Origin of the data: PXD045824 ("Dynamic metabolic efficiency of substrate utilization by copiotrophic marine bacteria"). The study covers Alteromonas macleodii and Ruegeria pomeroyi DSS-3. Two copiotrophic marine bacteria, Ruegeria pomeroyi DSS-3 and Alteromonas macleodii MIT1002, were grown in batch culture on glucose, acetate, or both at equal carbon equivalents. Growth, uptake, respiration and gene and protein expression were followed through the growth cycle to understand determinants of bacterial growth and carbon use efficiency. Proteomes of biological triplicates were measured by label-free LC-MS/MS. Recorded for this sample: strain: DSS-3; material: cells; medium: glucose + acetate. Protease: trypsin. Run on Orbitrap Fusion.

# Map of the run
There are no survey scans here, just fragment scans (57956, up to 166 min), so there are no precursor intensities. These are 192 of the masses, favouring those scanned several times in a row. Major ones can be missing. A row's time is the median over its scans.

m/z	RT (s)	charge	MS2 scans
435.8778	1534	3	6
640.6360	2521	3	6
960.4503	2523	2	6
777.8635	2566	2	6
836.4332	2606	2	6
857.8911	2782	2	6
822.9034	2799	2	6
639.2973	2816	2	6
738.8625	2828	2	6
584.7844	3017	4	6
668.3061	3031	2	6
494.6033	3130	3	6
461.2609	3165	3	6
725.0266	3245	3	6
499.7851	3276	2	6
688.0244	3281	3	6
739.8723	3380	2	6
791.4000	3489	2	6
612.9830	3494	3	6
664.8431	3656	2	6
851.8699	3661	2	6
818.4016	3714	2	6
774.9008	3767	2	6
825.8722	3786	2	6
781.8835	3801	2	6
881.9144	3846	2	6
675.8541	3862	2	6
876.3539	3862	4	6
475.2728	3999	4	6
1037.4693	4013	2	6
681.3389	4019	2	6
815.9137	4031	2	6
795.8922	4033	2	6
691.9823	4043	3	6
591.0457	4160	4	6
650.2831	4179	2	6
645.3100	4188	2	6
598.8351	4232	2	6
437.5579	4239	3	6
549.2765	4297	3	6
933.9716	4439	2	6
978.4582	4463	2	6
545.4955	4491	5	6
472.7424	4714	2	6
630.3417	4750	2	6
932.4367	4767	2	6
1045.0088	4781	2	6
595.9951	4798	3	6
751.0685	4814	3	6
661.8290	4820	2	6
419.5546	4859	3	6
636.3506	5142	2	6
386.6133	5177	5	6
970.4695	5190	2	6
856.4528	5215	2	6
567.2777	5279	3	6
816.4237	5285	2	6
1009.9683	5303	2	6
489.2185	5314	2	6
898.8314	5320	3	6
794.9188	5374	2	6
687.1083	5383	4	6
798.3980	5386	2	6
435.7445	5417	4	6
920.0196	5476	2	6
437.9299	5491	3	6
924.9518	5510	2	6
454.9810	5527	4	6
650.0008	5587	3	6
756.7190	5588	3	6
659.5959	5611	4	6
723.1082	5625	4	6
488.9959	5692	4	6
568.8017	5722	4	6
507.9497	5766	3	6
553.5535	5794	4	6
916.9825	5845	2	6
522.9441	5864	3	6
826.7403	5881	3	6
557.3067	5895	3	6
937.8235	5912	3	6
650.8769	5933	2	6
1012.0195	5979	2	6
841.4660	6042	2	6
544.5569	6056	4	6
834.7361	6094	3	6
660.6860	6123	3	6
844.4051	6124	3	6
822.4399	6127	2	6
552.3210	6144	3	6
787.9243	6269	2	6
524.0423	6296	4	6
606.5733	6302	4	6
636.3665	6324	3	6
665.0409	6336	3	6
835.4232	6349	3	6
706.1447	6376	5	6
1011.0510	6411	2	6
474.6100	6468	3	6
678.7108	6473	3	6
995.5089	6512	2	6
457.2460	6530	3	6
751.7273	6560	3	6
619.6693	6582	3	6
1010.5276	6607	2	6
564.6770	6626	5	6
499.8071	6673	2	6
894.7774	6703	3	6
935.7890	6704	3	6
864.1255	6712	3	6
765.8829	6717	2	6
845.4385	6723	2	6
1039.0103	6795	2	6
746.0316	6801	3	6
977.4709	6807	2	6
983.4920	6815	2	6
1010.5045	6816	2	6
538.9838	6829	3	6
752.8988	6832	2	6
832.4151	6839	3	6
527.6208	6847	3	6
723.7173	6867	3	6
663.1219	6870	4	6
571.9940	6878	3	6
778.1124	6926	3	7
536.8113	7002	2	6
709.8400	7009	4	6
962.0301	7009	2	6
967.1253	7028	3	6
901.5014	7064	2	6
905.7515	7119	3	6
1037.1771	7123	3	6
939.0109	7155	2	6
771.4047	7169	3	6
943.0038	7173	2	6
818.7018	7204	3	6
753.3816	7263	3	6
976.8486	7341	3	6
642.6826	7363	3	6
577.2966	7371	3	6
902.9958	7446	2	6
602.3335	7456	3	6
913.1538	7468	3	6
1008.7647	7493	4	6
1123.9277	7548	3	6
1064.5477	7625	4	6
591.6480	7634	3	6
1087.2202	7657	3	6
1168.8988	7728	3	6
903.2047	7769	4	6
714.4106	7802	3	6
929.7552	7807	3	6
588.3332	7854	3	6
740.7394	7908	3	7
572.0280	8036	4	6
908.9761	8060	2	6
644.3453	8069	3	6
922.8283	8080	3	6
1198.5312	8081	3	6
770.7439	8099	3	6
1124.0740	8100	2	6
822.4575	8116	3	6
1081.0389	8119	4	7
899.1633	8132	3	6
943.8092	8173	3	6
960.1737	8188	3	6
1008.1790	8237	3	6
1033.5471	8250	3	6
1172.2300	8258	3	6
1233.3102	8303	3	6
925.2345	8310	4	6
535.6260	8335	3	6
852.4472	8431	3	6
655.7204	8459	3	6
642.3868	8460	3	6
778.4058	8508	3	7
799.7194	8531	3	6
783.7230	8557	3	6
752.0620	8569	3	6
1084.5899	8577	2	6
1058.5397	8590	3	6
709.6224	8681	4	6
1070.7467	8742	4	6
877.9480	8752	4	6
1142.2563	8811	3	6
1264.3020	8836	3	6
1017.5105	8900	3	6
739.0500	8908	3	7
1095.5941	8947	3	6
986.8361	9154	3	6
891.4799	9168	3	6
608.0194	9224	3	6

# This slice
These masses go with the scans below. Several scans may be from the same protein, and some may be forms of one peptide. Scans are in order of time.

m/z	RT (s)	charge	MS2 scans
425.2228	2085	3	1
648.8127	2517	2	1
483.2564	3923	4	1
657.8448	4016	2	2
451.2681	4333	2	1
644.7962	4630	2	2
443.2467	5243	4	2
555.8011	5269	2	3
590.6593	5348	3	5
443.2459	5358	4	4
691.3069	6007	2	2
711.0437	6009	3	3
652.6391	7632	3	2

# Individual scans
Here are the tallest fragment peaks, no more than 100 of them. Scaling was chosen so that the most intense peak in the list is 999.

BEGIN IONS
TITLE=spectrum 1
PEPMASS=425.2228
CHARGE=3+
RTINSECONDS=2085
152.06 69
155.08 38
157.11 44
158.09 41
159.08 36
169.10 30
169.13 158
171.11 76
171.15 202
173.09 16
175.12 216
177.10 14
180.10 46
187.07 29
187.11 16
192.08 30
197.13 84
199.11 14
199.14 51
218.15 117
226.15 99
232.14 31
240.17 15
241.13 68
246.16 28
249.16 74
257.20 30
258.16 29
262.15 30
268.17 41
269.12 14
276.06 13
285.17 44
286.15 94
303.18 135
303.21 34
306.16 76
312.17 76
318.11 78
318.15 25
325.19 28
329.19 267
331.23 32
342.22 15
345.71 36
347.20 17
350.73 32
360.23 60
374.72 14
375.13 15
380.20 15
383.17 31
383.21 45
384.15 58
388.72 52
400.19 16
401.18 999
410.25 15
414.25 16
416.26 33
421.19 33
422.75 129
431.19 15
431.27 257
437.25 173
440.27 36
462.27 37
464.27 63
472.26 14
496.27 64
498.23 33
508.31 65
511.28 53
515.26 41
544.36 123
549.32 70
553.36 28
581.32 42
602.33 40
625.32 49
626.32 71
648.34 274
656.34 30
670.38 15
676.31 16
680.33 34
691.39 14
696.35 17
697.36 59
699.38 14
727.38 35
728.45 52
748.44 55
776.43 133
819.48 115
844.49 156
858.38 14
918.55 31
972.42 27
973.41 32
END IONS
Candidates, best first:
* REDPKGEMLAK: very high, 99%
From: Propionate--CoA ligase (prpE, Q5LPB4)
Peak assignments:
218.15 y2+
258.16 a2+
269.12 b2-NH3+
286.15 b2+
318.11 int. GEM
331.23 y3+
383.17 b3-H2O+
384.15 b3-NH3+
388.72 y7++
401.18 b3+
437.25 y8++
462.27 y4+
498.23 b4+
648.34 y6+
656.34 int. PKGEML
776.43 y7+

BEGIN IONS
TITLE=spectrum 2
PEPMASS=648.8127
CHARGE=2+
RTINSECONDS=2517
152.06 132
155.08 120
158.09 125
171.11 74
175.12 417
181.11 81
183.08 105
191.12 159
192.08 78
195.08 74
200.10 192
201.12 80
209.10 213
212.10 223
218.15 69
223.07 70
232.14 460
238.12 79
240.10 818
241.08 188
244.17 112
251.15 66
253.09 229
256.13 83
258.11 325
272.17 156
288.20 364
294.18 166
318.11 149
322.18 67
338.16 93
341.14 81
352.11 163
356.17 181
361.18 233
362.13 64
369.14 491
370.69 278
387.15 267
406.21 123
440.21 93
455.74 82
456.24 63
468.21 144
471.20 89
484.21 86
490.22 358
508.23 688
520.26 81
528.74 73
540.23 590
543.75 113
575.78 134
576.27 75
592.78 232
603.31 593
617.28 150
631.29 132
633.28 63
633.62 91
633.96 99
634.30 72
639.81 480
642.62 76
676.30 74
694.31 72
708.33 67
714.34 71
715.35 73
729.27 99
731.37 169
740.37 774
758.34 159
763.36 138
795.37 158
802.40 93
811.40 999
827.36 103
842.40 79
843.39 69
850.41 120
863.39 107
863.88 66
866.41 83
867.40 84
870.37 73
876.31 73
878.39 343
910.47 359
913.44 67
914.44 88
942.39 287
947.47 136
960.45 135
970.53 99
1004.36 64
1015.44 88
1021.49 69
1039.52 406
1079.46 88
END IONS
Candidates, best first:
* EQEVAHLEEGR: very high, 99%
From: Propionate--CoA ligase (prpE, Q5LPB4)
Peak assignments:
158.09 y1-NH3+
171.11 int. VA
175.12 y1+
181.11 int. AH-CO
209.10 int. AH
232.14 y2+
240.10 b2-H2O+
241.08 b2-NH3+
251.15 int. HL
258.11 b2+
322.18 int. AHL
361.18 y3+
369.14 b3-H2O+
370.69 y6++
387.15 b3+
406.21 y7++
455.74 y8++
468.21 b4-H2O+
490.22 y4+
520.26 y9++
540.23 b5-NH3+
575.78 y10-NH3++
603.31 y5+
639.81 p-H2O++
676.30 b6-H2O+
740.37 y6+
811.40 y7+
910.47 y8+
1039.52 y9+
Probably co-isolated: FAHDEEM[Oxidation]QFK/2 at m/z 649.28, with y2+ 294.18, b3+ 356.17, b4+ 471.20, y6+ 827.36, b7+ 876.31, y7+ 942.39

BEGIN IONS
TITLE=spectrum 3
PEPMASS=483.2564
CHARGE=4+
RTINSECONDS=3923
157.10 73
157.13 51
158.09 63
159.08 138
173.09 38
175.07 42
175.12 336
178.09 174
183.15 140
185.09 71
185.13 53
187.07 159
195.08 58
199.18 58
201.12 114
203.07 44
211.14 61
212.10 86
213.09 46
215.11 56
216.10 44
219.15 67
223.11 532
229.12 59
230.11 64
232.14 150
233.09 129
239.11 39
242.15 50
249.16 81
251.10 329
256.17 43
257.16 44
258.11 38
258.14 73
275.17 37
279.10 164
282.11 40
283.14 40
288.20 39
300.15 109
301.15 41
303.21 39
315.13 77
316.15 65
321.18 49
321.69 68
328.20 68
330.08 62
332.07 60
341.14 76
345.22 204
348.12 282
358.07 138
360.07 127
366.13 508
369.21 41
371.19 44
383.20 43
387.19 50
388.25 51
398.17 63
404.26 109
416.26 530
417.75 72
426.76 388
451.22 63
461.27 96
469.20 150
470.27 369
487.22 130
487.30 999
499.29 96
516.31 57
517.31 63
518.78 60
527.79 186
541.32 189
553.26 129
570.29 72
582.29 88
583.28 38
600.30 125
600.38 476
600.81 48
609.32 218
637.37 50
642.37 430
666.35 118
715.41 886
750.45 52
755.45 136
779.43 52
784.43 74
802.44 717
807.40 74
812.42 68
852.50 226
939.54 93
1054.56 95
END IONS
Candidates, best first:
* GEQTAIIYDSPITHTKR: very high, 99%
From: Propionate--CoA ligase (prpE, Q5LPB4)
Peak assignments:
158.09 y1-NH3+
159.08 a2+
175.12 y1+
187.07 b2+
283.14 int. QTA-H2O
301.15 int. QTA
303.21 y2+
315.13 b3+
321.69 y5++
348.12 int. YDS-H2O
366.13 int. YDS
398.17 b4-H2O+
404.26 y3+
417.75 y7-H2O++
426.76 y7++
461.27 y8-H2O++
469.20 b5-H2O+
470.27 y8++
487.22 b5+
518.78 y9-H2O++
527.79 y9++
541.32 y4+
582.29 b6-H2O+
600.30 b6+
609.32 y10++
642.37 y5+
755.45 y6+
852.50 y7+
939.54 y8+
1054.56 y9+

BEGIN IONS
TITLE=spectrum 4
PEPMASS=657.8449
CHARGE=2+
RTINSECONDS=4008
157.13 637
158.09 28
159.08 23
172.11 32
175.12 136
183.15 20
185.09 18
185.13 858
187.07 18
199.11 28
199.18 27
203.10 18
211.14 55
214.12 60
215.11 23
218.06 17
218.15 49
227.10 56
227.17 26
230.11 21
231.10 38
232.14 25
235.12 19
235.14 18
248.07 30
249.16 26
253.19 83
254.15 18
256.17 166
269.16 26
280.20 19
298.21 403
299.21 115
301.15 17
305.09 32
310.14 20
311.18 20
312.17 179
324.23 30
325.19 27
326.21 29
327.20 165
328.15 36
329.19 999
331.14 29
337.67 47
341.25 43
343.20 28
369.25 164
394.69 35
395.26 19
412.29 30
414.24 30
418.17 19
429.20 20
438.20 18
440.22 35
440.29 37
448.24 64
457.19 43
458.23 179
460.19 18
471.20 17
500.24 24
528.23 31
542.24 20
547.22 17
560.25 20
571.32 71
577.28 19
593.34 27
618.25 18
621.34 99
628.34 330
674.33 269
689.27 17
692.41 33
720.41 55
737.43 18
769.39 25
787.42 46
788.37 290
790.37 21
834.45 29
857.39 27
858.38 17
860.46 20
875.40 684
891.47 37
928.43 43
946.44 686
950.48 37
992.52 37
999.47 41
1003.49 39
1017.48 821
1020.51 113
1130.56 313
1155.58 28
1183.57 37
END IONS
Candidates, best first:
* AIIAASC[Carbamidomethyl]GLEPGR: very high, 99%
From: Propionate--CoA ligase (prpE, Q5LPB4)
Peak assignments:
157.13 a2+
158.09 y1-NH3+
159.08 int. AS
175.12 y1+
185.13 b2+
199.11 int. EP-CO
199.18 int. II-CO
215.11 y2-NH3+
218.06 int. C[Carbamidomethyl]G
227.10 int. EP
227.17 int. II
230.11 int. AAS
232.14 y2+
248.07 int. SC[Carbamidomethyl]
256.17 int. IAA
280.20 b3-H2O+
298.21 b3+
305.09 int. SC[Carbamidomethyl]G
312.17 y3-NH3+
329.19 y3+
331.14 int. C[Carbamidomethyl]GL
341.25 a4+
343.20 int. IAAS
369.25 b4+
394.69 y7++
412.29 a5+
418.17 int. SC[Carbamidomethyl]GL
429.20 y8-H2O++
438.20 y8++
440.22 y4-H2O+
440.29 b5+
458.23 y4+
460.19 int. C[Carbamidomethyl]GLE
500.24 y10-H2O++
571.32 y5+
628.34 y6+
788.37 y7+
857.39 y8-H2O+
858.38 y8-NH3+
875.40 y8+
928.43 y9-H2O+
946.44 y9+
999.47 y10-H2O+
1017.48 y10+
1130.56 y11+
Probably co-isolated: TRTVYVNGEYLPETEAK/3 at m/z 657.33, with y2+ 218.15, y4+ 448.24, y5+ 577.28, b5+ 621.34, y6+ 674.33, y7+ 787.42, b7+ 834.45, b8+ 891.47, y8+ 950.48, b9+ 1020.51, b10+ 1183.57

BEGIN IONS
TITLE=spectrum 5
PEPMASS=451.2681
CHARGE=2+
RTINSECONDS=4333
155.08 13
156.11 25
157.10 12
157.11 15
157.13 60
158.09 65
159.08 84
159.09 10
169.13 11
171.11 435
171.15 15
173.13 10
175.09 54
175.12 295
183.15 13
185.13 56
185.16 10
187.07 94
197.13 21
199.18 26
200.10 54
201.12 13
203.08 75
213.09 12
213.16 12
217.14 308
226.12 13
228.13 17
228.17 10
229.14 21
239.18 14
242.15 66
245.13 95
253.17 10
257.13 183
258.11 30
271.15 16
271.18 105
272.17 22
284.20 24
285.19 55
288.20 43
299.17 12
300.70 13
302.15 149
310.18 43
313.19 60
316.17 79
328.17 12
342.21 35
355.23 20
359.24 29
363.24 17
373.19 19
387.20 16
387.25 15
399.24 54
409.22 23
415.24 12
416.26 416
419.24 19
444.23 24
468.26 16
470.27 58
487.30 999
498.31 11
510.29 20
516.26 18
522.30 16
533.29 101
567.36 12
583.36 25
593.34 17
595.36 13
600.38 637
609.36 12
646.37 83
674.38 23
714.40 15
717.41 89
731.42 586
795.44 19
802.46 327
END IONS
Candidates, best first:
* VAMLAGALR: very high, 99%
From: Propionate--CoA ligase (prpE, Q5LPB4)
Peak assignments:
157.11 y1-H2O+
157.13 int. LA-CO
158.09 y1-NH3+
171.11 b2+
175.09 int. AM-CO
175.12 y1+
185.13 int. LA
200.10 int. AGA
203.08 int. AM
217.14 int. ML-CO
242.15 int. LAG
245.13 int. ML
271.18 y2-NH3+
288.20 y2+
300.70 y6++
302.15 b3+
313.19 int. LAGA
316.17 int. AML
342.21 y3-NH3+
359.24 y3+
373.19 int. MLAG
399.24 y4-NH3+
415.24 b4+
416.26 y4+
470.27 y5-NH3+
487.30 y5+
583.36 y6-NH3+
600.38 y6+
731.42 y7+
802.46 y8+
Probably co-isolated: VGASDKWVSIYK/3 at m/z 451.58, with b2+ 157.10, b3+ 228.13, y2+ 310.18, y4+ 510.29, y5+ 609.36, y6+ 795.44

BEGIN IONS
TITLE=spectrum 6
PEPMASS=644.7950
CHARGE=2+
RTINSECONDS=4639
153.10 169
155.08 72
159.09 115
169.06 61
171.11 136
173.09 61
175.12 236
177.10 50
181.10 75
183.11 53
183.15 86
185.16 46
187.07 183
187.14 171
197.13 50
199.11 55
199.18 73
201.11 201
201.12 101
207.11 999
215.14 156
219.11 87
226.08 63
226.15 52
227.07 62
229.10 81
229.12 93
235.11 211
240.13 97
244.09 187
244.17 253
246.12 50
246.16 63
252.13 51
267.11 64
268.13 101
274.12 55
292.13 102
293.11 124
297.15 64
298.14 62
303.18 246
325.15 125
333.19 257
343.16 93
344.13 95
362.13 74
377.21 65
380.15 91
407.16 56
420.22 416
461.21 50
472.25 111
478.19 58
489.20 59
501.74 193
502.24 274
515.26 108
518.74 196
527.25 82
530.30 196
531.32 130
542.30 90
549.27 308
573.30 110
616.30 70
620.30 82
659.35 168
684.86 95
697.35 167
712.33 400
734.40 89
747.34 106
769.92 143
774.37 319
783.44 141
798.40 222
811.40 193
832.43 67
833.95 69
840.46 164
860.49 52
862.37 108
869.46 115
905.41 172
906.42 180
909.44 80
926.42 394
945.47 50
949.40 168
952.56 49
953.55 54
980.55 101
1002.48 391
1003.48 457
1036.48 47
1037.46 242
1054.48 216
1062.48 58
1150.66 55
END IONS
Candidates, best first:
* AYQDVYESWK: very high, 99%
From: Propionate--CoA ligase (prpE, Q5LPB4)
Peak assignments:
159.09 imm W
207.11 a2+
235.11 b2+
333.19 y2+
343.16 int. QDV
362.13 int. YES-H2O
380.15 int. YES
407.16 int. YQD
420.22 y3+
478.19 b4+
518.74 y8-H2O++
549.27 y4+
712.33 y5+
811.40 y6+
926.42 y7+
1036.48 y8-H2O+
1037.46 y8-NH3+
1054.48 y8+

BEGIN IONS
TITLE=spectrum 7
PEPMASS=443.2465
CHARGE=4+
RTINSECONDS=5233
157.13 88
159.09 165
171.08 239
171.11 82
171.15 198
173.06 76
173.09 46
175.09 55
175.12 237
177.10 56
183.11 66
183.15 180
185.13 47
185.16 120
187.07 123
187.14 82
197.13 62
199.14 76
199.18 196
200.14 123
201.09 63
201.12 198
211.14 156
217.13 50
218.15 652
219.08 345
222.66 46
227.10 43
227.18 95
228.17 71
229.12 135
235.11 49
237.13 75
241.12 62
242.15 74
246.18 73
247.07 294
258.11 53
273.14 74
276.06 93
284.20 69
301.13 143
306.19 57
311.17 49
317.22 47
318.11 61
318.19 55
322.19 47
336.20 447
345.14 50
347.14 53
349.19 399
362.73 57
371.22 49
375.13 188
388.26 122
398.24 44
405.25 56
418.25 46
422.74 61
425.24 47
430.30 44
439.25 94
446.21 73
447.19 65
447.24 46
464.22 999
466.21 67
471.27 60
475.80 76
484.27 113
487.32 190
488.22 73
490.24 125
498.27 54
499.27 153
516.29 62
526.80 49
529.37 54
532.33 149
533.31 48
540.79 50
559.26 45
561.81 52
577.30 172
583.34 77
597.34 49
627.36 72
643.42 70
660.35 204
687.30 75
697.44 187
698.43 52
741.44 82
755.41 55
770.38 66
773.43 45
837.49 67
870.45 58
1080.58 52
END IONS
Candidates, best first:
* VVHYKPLLDGAIDMAK: very high, 99%
From: Propionate--CoA ligase (prpE, Q5LPB4)
Peak assignments:
171.15 a2+
199.14 b2+
200.14 y2-H2O+
201.12 y2-NH3+
218.15 y2+
242.15 int. GAI
318.11 int. DMA
318.19 b3-H2O+
336.20 b3+
349.19 y3+
439.25 int. PLLD
446.21 y4-H2O+
447.19 y4-NH3+
464.22 y4+
471.27 a4+
475.80 b8++
499.27 b4+
533.31 b9++
561.81 b10++
577.30 y5+
597.34 b11++
627.36 b5+
837.49 b7+
Probably co-isolated: C[Carbamidomethyl]DVIAEGVVAAVK/3 at m/z 444.24, with y2+ 246.18, b2+ 276.06, y3+ 317.22, b3+ 375.13, y4+ 388.26, y5+ 487.32, b4+ 488.22, b5+ 559.26

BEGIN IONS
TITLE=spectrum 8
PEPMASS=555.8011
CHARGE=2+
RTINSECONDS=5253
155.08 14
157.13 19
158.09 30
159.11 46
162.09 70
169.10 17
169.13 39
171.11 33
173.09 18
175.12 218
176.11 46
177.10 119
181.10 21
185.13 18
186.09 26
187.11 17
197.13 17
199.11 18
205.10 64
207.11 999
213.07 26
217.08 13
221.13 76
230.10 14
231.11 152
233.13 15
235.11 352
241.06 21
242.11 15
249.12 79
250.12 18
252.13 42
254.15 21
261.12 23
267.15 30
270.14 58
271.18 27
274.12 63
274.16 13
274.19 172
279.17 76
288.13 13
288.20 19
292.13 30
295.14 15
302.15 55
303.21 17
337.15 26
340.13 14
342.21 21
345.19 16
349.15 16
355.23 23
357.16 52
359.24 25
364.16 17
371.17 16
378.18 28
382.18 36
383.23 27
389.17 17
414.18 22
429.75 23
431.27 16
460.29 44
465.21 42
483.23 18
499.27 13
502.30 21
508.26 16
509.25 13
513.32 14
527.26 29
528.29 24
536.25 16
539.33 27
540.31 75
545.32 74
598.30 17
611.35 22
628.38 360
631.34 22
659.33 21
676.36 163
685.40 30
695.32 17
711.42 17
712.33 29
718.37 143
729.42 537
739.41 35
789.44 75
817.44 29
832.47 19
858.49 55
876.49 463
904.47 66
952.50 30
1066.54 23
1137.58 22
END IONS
Candidates, best first:
* SFFTAPTAIR: very high, 99%
From: Propionate--CoA ligase (prpE, Q5LPB4)
Peak assignments:
155.08 int. TA-H2O
157.13 int. AI-CO
158.09 y1-NH3+
169.10 int. AP
171.11 int. PT-CO
173.09 int. TA
175.12 y1+
181.10 int. PT-H2O
185.13 int. AI
199.11 int. PT
207.11 a2+
221.13 int. FT-CO
231.11 int. FT-H2O
235.11 b2+
249.12 int. FT
252.13 int. TAP-H2O
267.15 int. FF-CO
270.14 int. TAP
271.18 y2-NH3+
279.17 y5++
288.20 y2+
295.14 int. FF
342.21 y3-NH3+
359.24 y3+
364.16 b3-H2O+
382.18 b3+
383.23 int. PTAI
429.75 y8-H2O++
460.29 y4+
465.21 b4-H2O+
483.23 b4+
536.25 b5-H2O+
539.33 y5-H2O+
540.31 y5-NH3+
611.35 y6-NH3+
628.38 y6+
711.42 y7-H2O+
729.42 y7+
876.49 y8+
Probably co-isolated: C[Carbamidomethyl]PVGIANYLMNQKR/3 at m/z 555.29, with y2+ 303.21, b3+ 357.16, b4+ 414.18, y3+ 431.27, b5+ 527.26, y4+ 545.32, b6+ 598.30, y5+ 676.36, y6+ 789.44, y7+ 952.50, y8+ 1066.54, y9+ 1137.58

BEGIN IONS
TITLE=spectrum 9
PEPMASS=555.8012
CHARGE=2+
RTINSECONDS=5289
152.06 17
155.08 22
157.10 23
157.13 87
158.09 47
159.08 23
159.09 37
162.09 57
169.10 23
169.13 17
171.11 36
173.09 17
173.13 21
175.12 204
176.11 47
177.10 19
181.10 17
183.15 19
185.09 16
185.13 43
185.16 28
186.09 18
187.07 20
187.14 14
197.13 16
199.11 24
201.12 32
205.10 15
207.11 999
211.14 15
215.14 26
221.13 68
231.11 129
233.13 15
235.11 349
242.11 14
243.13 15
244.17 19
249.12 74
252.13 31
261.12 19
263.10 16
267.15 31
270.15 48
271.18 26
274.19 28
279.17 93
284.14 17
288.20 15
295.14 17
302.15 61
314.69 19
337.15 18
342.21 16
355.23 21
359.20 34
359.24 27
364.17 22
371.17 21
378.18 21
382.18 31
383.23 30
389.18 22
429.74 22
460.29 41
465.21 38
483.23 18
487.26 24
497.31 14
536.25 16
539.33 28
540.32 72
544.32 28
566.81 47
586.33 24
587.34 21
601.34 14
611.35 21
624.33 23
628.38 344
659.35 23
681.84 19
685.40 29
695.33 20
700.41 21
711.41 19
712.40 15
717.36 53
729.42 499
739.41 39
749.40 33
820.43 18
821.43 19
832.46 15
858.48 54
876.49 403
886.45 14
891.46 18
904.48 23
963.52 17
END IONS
The same precursor as scan 8. Shared peaks include scan 8's y1+, y2+, y3+, y4+, y5++, y6+, y7+ and y8+.
Candidates, best first:
* SFFTAPTAIR: very high, 99%
From: Propionate--CoA ligase (prpE, Q5LPB4)
Peak assignments:
155.08 int. TA-H2O
158.09 y1-NH3+
169.10 int. AP
171.11 int. PT-CO
173.09 int. TA
175.12 y1+
181.10 int. PT-H2O
199.11 int. PT
207.11 a2+
221.13 int. FT-CO
231.11 int. FT-H2O
235.11 b2+
249.12 int. FT
252.13 int. TAP-H2O
267.15 int. FF-CO
270.15 int. TAP
271.18 y2-NH3+
279.17 y5++
288.20 y2+
295.14 int. FF
314.69 y6++
342.21 y3-NH3+
359.24 y3+
364.17 b3-H2O+
382.18 b3+
383.23 int. PTAI
429.74 y8-H2O++
460.29 y4+
465.21 b4-H2O+
483.23 b4+
536.25 b5-H2O+
539.33 y5-H2O+
540.32 y5-NH3+
611.35 y6-NH3+
628.38 y6+
711.41 y7-H2O+
712.40 y7-NH3+
729.42 y7+
858.48 y8-H2O+
876.49 y8+
Probably co-isolated: ALGSSPWAAAYVQPSR/3 at m/z 554.29, with b2+ 185.13, y3+ 359.20, y4+ 487.26, y5+ 586.33, y6+ 749.40, y7+ 820.43, y8+ 891.46

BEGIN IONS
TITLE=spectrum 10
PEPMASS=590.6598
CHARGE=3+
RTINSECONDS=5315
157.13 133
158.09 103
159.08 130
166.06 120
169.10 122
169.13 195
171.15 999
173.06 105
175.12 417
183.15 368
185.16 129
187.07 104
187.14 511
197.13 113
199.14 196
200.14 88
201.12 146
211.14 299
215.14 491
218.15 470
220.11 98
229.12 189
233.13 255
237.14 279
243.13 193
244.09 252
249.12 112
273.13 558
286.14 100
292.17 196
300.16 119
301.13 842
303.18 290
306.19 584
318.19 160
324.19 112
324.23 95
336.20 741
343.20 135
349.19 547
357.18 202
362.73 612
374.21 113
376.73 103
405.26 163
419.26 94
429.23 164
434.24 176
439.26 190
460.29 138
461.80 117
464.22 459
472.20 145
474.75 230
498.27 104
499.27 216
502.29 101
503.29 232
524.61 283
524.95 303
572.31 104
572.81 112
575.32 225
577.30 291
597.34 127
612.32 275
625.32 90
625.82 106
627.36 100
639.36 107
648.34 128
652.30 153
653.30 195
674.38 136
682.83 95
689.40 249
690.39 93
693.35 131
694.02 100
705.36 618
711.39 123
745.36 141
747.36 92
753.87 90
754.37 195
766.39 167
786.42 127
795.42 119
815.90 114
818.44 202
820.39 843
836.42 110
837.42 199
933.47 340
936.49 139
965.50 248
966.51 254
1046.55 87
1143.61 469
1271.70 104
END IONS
The same neutral mass as scan 7, in a different charge state. Recurring here: scan 7's b3+, b4+, b5+, b11++, y2+, y3+, y4+ and y5+.
Candidates, best first:
* VVHYKPLLDGAIDMAK: very high, 99%
From: Propionate--CoA ligase (prpE, Q5LPB4)
Peak assignments:
171.15 a2+
199.14 b2+
200.14 y2-H2O+
201.12 y2-NH3+
218.15 y2+
244.09 int. DGA
286.14 int. LDG
300.16 int. AID
318.19 b3-H2O+
324.23 int. PLL
336.20 b3+
349.19 y3+
357.18 int. LDGA
419.26 b7++
429.23 int. HYK
439.26 int. PLLD
464.22 y4+
499.27 b4+
524.61 y14+++
524.95 y14+++ iso1
572.31 y11++
572.81 y11++ iso1
577.30 y5+
597.34 b11++
627.36 b5+
648.34 y6+
705.36 y7+
711.39 b13++
786.42 y14++
820.39 y8+
933.47 y9+
1046.55 y10+
1143.61 y11+
1271.70 y12+

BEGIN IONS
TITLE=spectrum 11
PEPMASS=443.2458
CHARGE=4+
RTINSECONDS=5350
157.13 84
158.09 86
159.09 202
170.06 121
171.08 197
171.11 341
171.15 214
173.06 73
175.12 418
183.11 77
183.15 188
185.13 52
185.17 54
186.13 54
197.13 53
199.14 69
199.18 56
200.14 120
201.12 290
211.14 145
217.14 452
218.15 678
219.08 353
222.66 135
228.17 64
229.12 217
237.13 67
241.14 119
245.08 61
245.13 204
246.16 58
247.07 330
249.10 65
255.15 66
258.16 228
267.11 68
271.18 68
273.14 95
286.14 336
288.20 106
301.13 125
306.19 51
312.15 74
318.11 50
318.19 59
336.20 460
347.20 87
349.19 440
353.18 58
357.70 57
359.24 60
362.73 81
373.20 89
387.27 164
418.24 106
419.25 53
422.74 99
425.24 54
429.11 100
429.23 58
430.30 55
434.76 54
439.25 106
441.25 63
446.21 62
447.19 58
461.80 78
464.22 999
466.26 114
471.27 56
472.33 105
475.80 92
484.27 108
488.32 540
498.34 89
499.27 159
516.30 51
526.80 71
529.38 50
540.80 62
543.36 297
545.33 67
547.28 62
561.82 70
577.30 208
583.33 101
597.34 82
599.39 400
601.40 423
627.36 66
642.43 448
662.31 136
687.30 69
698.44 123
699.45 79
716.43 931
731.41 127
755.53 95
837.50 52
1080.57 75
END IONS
The same precursor as scan 7, but 2 min later. Shared peaks include scan 7's b7+, b8++, b10++, b11++, y2+, y3+, y4+ and y5+.
Candidates, best first:
* VVHYKPLLDGAIDMAK: very high, 99%
From: Propionate--CoA ligase (prpE, Q5LPB4)
Peak assignments:
171.15 a2+
199.14 b2+
200.14 y2-H2O+
201.12 y2-NH3+
218.15 y2+
286.14 int. LDG
318.11 int. DMA
318.19 b3-H2O+
336.20 b3+
349.19 y3+
353.18 y7++
419.25 b7++
439.25 int. PLLD
446.21 y4-H2O+
447.19 y4-NH3+
464.22 y4+
471.27 a4+
475.80 b8++
499.27 b4+
561.82 b10++
577.30 y5+
597.34 b11++
627.36 b5+
837.50 b7+

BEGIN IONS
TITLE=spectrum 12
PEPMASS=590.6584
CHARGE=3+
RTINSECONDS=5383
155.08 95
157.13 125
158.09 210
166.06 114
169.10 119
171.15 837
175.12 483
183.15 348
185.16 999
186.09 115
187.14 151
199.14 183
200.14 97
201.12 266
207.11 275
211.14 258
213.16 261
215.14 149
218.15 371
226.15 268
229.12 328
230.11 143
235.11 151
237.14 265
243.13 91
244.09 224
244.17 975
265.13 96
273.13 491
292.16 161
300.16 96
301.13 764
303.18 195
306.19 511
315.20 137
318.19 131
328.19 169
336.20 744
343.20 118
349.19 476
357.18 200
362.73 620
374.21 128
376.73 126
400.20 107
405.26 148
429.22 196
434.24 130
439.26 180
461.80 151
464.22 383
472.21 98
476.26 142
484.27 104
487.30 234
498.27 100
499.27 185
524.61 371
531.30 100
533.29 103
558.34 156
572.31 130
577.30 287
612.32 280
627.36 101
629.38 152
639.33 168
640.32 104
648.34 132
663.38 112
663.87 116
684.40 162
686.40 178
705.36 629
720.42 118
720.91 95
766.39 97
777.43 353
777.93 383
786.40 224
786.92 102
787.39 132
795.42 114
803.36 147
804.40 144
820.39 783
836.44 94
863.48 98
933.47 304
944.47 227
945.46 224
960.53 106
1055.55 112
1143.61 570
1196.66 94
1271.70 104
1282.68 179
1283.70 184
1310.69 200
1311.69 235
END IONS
Same neutral mass as scan 11, at another charge. Shared peaks include scan 11's b2+, b3+, b4+, b5+, y2+, y3+, y4+ and y5+.
Candidates, best first:
* VVHYKPLLDGAIDMAK: very high, 99%
From: Propionate--CoA ligase (prpE, Q5LPB4)
Peak assignments:
171.15 a2+
199.14 b2+
200.14 y2-H2O+
201.12 y2-NH3+
218.15 y2+
244.09 int. DGA
300.16 int. AID
318.19 b3-H2O+
336.20 b3+
349.19 y3+
357.18 int. LDGA
400.20 int. VHY
429.22 int. HYK
439.26 int. PLLD
464.22 y4+
499.27 b4+
524.61 y14+++
572.31 y11++
577.30 y5+
627.36 b5+
648.34 y6+
705.36 y7+
803.36 y8-NH3+
820.39 y8+
933.47 y9+
1143.61 y11+
1271.70 y12+

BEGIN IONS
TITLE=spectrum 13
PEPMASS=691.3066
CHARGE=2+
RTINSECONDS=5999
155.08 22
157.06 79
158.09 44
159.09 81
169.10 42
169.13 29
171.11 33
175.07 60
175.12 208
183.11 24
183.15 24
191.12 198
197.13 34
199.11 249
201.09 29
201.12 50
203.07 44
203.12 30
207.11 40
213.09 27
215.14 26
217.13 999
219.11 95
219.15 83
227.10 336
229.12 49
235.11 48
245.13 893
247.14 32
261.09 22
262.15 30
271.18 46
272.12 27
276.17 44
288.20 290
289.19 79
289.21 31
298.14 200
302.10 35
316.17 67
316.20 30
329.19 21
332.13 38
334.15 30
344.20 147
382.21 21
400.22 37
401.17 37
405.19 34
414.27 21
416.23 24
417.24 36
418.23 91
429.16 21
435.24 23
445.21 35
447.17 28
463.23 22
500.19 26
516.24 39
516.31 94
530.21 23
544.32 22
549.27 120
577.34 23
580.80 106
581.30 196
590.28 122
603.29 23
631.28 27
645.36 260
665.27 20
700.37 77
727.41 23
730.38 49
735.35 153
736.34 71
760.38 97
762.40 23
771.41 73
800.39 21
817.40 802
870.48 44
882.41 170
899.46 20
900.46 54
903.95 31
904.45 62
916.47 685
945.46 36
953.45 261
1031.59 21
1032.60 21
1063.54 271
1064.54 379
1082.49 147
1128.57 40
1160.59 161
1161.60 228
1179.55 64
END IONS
Candidates, best first:
* SDPEAFWMEAAK: high, 90%
From: Propionate--CoA ligase (prpE, Q5LPB4)
Peak assignments:
159.09 imm W
175.07 a2+
201.12 y2-NH3+
203.07 b2+
271.18 y3-H2O+
272.12 a3+
289.19 y3+
400.22 y4-H2O+
401.17 a4+
418.23 y4+
429.16 b4+
549.27 y5+
590.28 y10++
735.35 y6+
882.41 y7+
953.45 y8+
1082.49 y9+
1179.55 y10+
Probably co-isolated: FAPFVGDEVELR/2 at m/z 689.85, with y1+ 175.12, b2+ 219.11, y2+ 288.20, b3+ 316.17, y3+ 417.24, y4+ 516.31, y5+ 645.36, y6+ 760.38, y7+ 817.40, y8+ 916.47, y9+ 1063.54, y10+ 1160.59

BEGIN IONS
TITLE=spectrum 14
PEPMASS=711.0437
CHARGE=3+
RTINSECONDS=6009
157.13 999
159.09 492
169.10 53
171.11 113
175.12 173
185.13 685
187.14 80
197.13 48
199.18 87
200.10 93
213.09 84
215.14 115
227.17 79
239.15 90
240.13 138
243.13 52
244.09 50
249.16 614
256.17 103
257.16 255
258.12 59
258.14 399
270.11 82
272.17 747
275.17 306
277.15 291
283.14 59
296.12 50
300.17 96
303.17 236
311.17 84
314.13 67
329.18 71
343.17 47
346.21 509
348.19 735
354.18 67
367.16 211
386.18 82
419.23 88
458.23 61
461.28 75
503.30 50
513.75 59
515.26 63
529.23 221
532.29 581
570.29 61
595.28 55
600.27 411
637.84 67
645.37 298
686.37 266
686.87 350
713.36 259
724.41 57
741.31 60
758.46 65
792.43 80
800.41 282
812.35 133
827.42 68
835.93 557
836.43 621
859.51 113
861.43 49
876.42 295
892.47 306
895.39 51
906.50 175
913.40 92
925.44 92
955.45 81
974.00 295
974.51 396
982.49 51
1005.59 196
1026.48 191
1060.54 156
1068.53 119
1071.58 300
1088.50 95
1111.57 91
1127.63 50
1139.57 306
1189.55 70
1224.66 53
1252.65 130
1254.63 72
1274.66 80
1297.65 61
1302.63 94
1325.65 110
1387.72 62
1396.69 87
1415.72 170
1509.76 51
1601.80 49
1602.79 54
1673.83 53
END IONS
Candidates, best first:
* ALYLAGERADPDTIIWAQK: very high, 99%
From: Propionate--CoA ligase (prpE, Q5LPB4)
Peak assignments:
157.13 a2+
159.09 imm W
185.13 b2+
187.14 int. TI-CO
197.13 int. TI-H2O
199.18 int. II-CO
200.10 int. AQ
213.09 int. DP
215.14 int. TI
227.17 int. II
249.16 int. LY-CO
257.16 y2-H2O+
258.12 int. WA
258.14 y2-NH3+
275.17 y2+
277.15 int. LY
296.12 int. PDT-H2O
300.17 int. IW
314.13 int. PDT
329.18 y3-NH3+
346.21 y3+
348.19 b3+
386.18 int. WAQ
461.28 b4+
515.26 y4-NH3+
532.29 y4+
645.37 y5+
758.46 y6+
827.42 y15-NH3++
835.93 y15++
836.43 y15++ iso1
892.47 y16++
974.00 y17++
974.51 y17++ iso1
1060.54 b10+
1071.58 y9+

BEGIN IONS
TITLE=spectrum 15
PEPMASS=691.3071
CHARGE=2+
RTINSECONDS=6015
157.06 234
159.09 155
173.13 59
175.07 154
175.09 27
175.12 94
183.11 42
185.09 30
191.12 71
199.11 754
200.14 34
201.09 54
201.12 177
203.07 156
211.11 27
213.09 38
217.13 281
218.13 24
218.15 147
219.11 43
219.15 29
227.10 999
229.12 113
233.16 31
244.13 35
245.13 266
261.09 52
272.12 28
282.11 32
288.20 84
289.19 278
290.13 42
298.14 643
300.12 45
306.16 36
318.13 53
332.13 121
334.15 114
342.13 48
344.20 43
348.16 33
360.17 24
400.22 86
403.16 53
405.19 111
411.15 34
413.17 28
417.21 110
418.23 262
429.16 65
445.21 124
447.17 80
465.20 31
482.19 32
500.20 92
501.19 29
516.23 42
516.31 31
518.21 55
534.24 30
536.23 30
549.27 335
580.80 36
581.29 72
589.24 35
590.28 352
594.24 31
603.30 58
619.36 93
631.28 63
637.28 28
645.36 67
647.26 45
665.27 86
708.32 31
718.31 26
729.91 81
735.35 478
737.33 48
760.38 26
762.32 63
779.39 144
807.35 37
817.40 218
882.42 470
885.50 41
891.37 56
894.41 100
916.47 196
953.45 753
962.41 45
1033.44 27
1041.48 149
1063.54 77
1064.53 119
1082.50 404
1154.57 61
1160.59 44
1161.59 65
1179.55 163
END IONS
The same precursor as scan 13 and at about the same time. Shared peaks include that scan's y4+, y5+, y6+, y7+, y8+, y9+, y10+ and y10++.
Candidates, best first:
* SDPEAFWMEAAK: very high, 99%
From: Propionate--CoA ligase (prpE, Q5LPB4)
Peak assignments:
159.09 imm W
175.07 a2+
200.14 y2-H2O+
201.12 y2-NH3+
203.07 b2+
218.15 y2+
272.12 a3+
282.11 b3-H2O+
289.19 y3+
298.14 int. PEA
300.12 b3+
332.13 int. MEA
342.13 int. DPE
348.16 int. EAF
400.22 y4-H2O+
403.16 int. MEAA
405.19 int. AFW
411.15 b4-H2O+
413.17 int. DPEA
418.23 y4+
429.16 b4+
445.21 int. PEAF
447.17 int. WME
465.20 int. FWM
482.19 b5-H2O+
500.20 b5+
518.21 int. WMEA
534.24 int. EAFW
536.23 int. AFWM
549.27 y5+
590.28 y10++
594.24 int. FWME
631.28 int. PEAFW
647.26 b6+
735.35 y6+
762.32 int. PEAFWM
882.42 y7+
953.45 y8+
1082.50 y9+
1179.55 y10+
Probably co-isolated: FAPFVGDEVELR/2 at m/z 689.85, with y1+ 175.12, b2+ 219.11, y2+ 288.20, y4+ 516.31, y5+ 645.36, y6+ 760.38, y7+ 817.40, y8+ 916.47, y9+ 1063.54, y10+ 1160.59

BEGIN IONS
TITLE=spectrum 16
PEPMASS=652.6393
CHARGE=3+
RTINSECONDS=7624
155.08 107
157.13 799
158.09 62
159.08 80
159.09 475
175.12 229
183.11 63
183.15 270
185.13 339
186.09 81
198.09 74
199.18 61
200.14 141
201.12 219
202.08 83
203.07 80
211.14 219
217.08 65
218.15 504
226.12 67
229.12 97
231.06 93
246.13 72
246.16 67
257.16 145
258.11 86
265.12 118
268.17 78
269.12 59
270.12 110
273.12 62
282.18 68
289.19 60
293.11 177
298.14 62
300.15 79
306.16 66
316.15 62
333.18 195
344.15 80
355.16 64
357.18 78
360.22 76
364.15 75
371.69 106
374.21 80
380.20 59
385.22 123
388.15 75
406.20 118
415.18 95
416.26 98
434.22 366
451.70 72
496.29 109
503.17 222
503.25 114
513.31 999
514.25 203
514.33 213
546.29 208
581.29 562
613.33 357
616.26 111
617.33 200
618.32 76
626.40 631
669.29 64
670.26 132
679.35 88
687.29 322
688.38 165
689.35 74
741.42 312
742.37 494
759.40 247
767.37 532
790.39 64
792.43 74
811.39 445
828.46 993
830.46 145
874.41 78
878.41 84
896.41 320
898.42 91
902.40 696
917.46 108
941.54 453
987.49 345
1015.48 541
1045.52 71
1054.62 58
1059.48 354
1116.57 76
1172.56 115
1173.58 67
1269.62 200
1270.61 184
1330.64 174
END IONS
Candidates, best first:
* ALDDSNAPLYEWFTDAK: very high, 99%
From: Propionate--CoA ligase (prpE, Q5LPB4)
Peak assignments:
157.13 a2+
159.09 imm W
185.13 b2+
200.14 y2-H2O+
201.12 y2-NH3+
218.15 y2+
273.12 int. SNA
282.18 int. APL
300.15 b3+
316.15 y3-NH3+
333.18 y3+
364.15 int. FTD
374.21 int. PLY
388.15 int. DSNA
415.18 b4+
434.22 y4+
503.25 int. PLYE
581.29 y5+
616.26 b6+
669.29 b7-H2O+
670.26 b7-NH3+
687.29 b7+
767.37 y6+
878.41 y7-H2O+
896.41 y7+
1059.48 y8+
1172.56 y9+
1269.62 y10+
Probably co-isolated: RLDEVEC[Carbamidomethyl]IISDLPGIAR/3 at m/z 652.68, with y1+ 175.12, y2+ 246.16, b3+ 385.22, y4+ 416.26, y5+ 513.31, b5+ 613.33, y6+ 626.40, y7+ 741.42, y8+ 828.46, b7+ 902.40, y9+ 941.54, b8+ 1015.48, y10+ 1054.62, b11+ 1330.64

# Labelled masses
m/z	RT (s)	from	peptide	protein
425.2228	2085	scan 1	REDPKGEMLAK	prpE
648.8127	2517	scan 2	EQEVAHLEEGR	prpE
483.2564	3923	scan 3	GEQTAIIYDSPITHTKR	prpE
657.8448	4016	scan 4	AIIAASC[Carbamidomethyl]GLEPGR	prpE
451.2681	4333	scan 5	VAMLAGALR	prpE
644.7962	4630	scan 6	AYQDVYESWK	prpE
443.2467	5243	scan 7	VVHYKPLLDGAIDMAK	prpE
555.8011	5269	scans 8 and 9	SFFTAPTAIR	prpE
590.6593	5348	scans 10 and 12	VVHYKPLLDGAIDMAK	prpE
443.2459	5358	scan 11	VVHYKPLLDGAIDMAK	prpE
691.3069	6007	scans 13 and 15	SDPEAFWMEAAK	prpE
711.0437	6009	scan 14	ALYLAGERADPDTIIWAQK	prpE
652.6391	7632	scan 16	ALDDSNAPLYEWFTDAK	prpE

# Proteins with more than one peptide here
- Scans 1, 2, 3, 4, 5, 6, 7, 8, 9, 10, 11, 12, 13, 14, 15 and 16: 11 peptides of Propionate--CoA ligase (prpE, Q5LPB4). These scans cover residues 2-23, 34-50, 67-83, 94-102, 159-187, 199-209, 329-338, 342-352 and 360-378 of its 629 residues.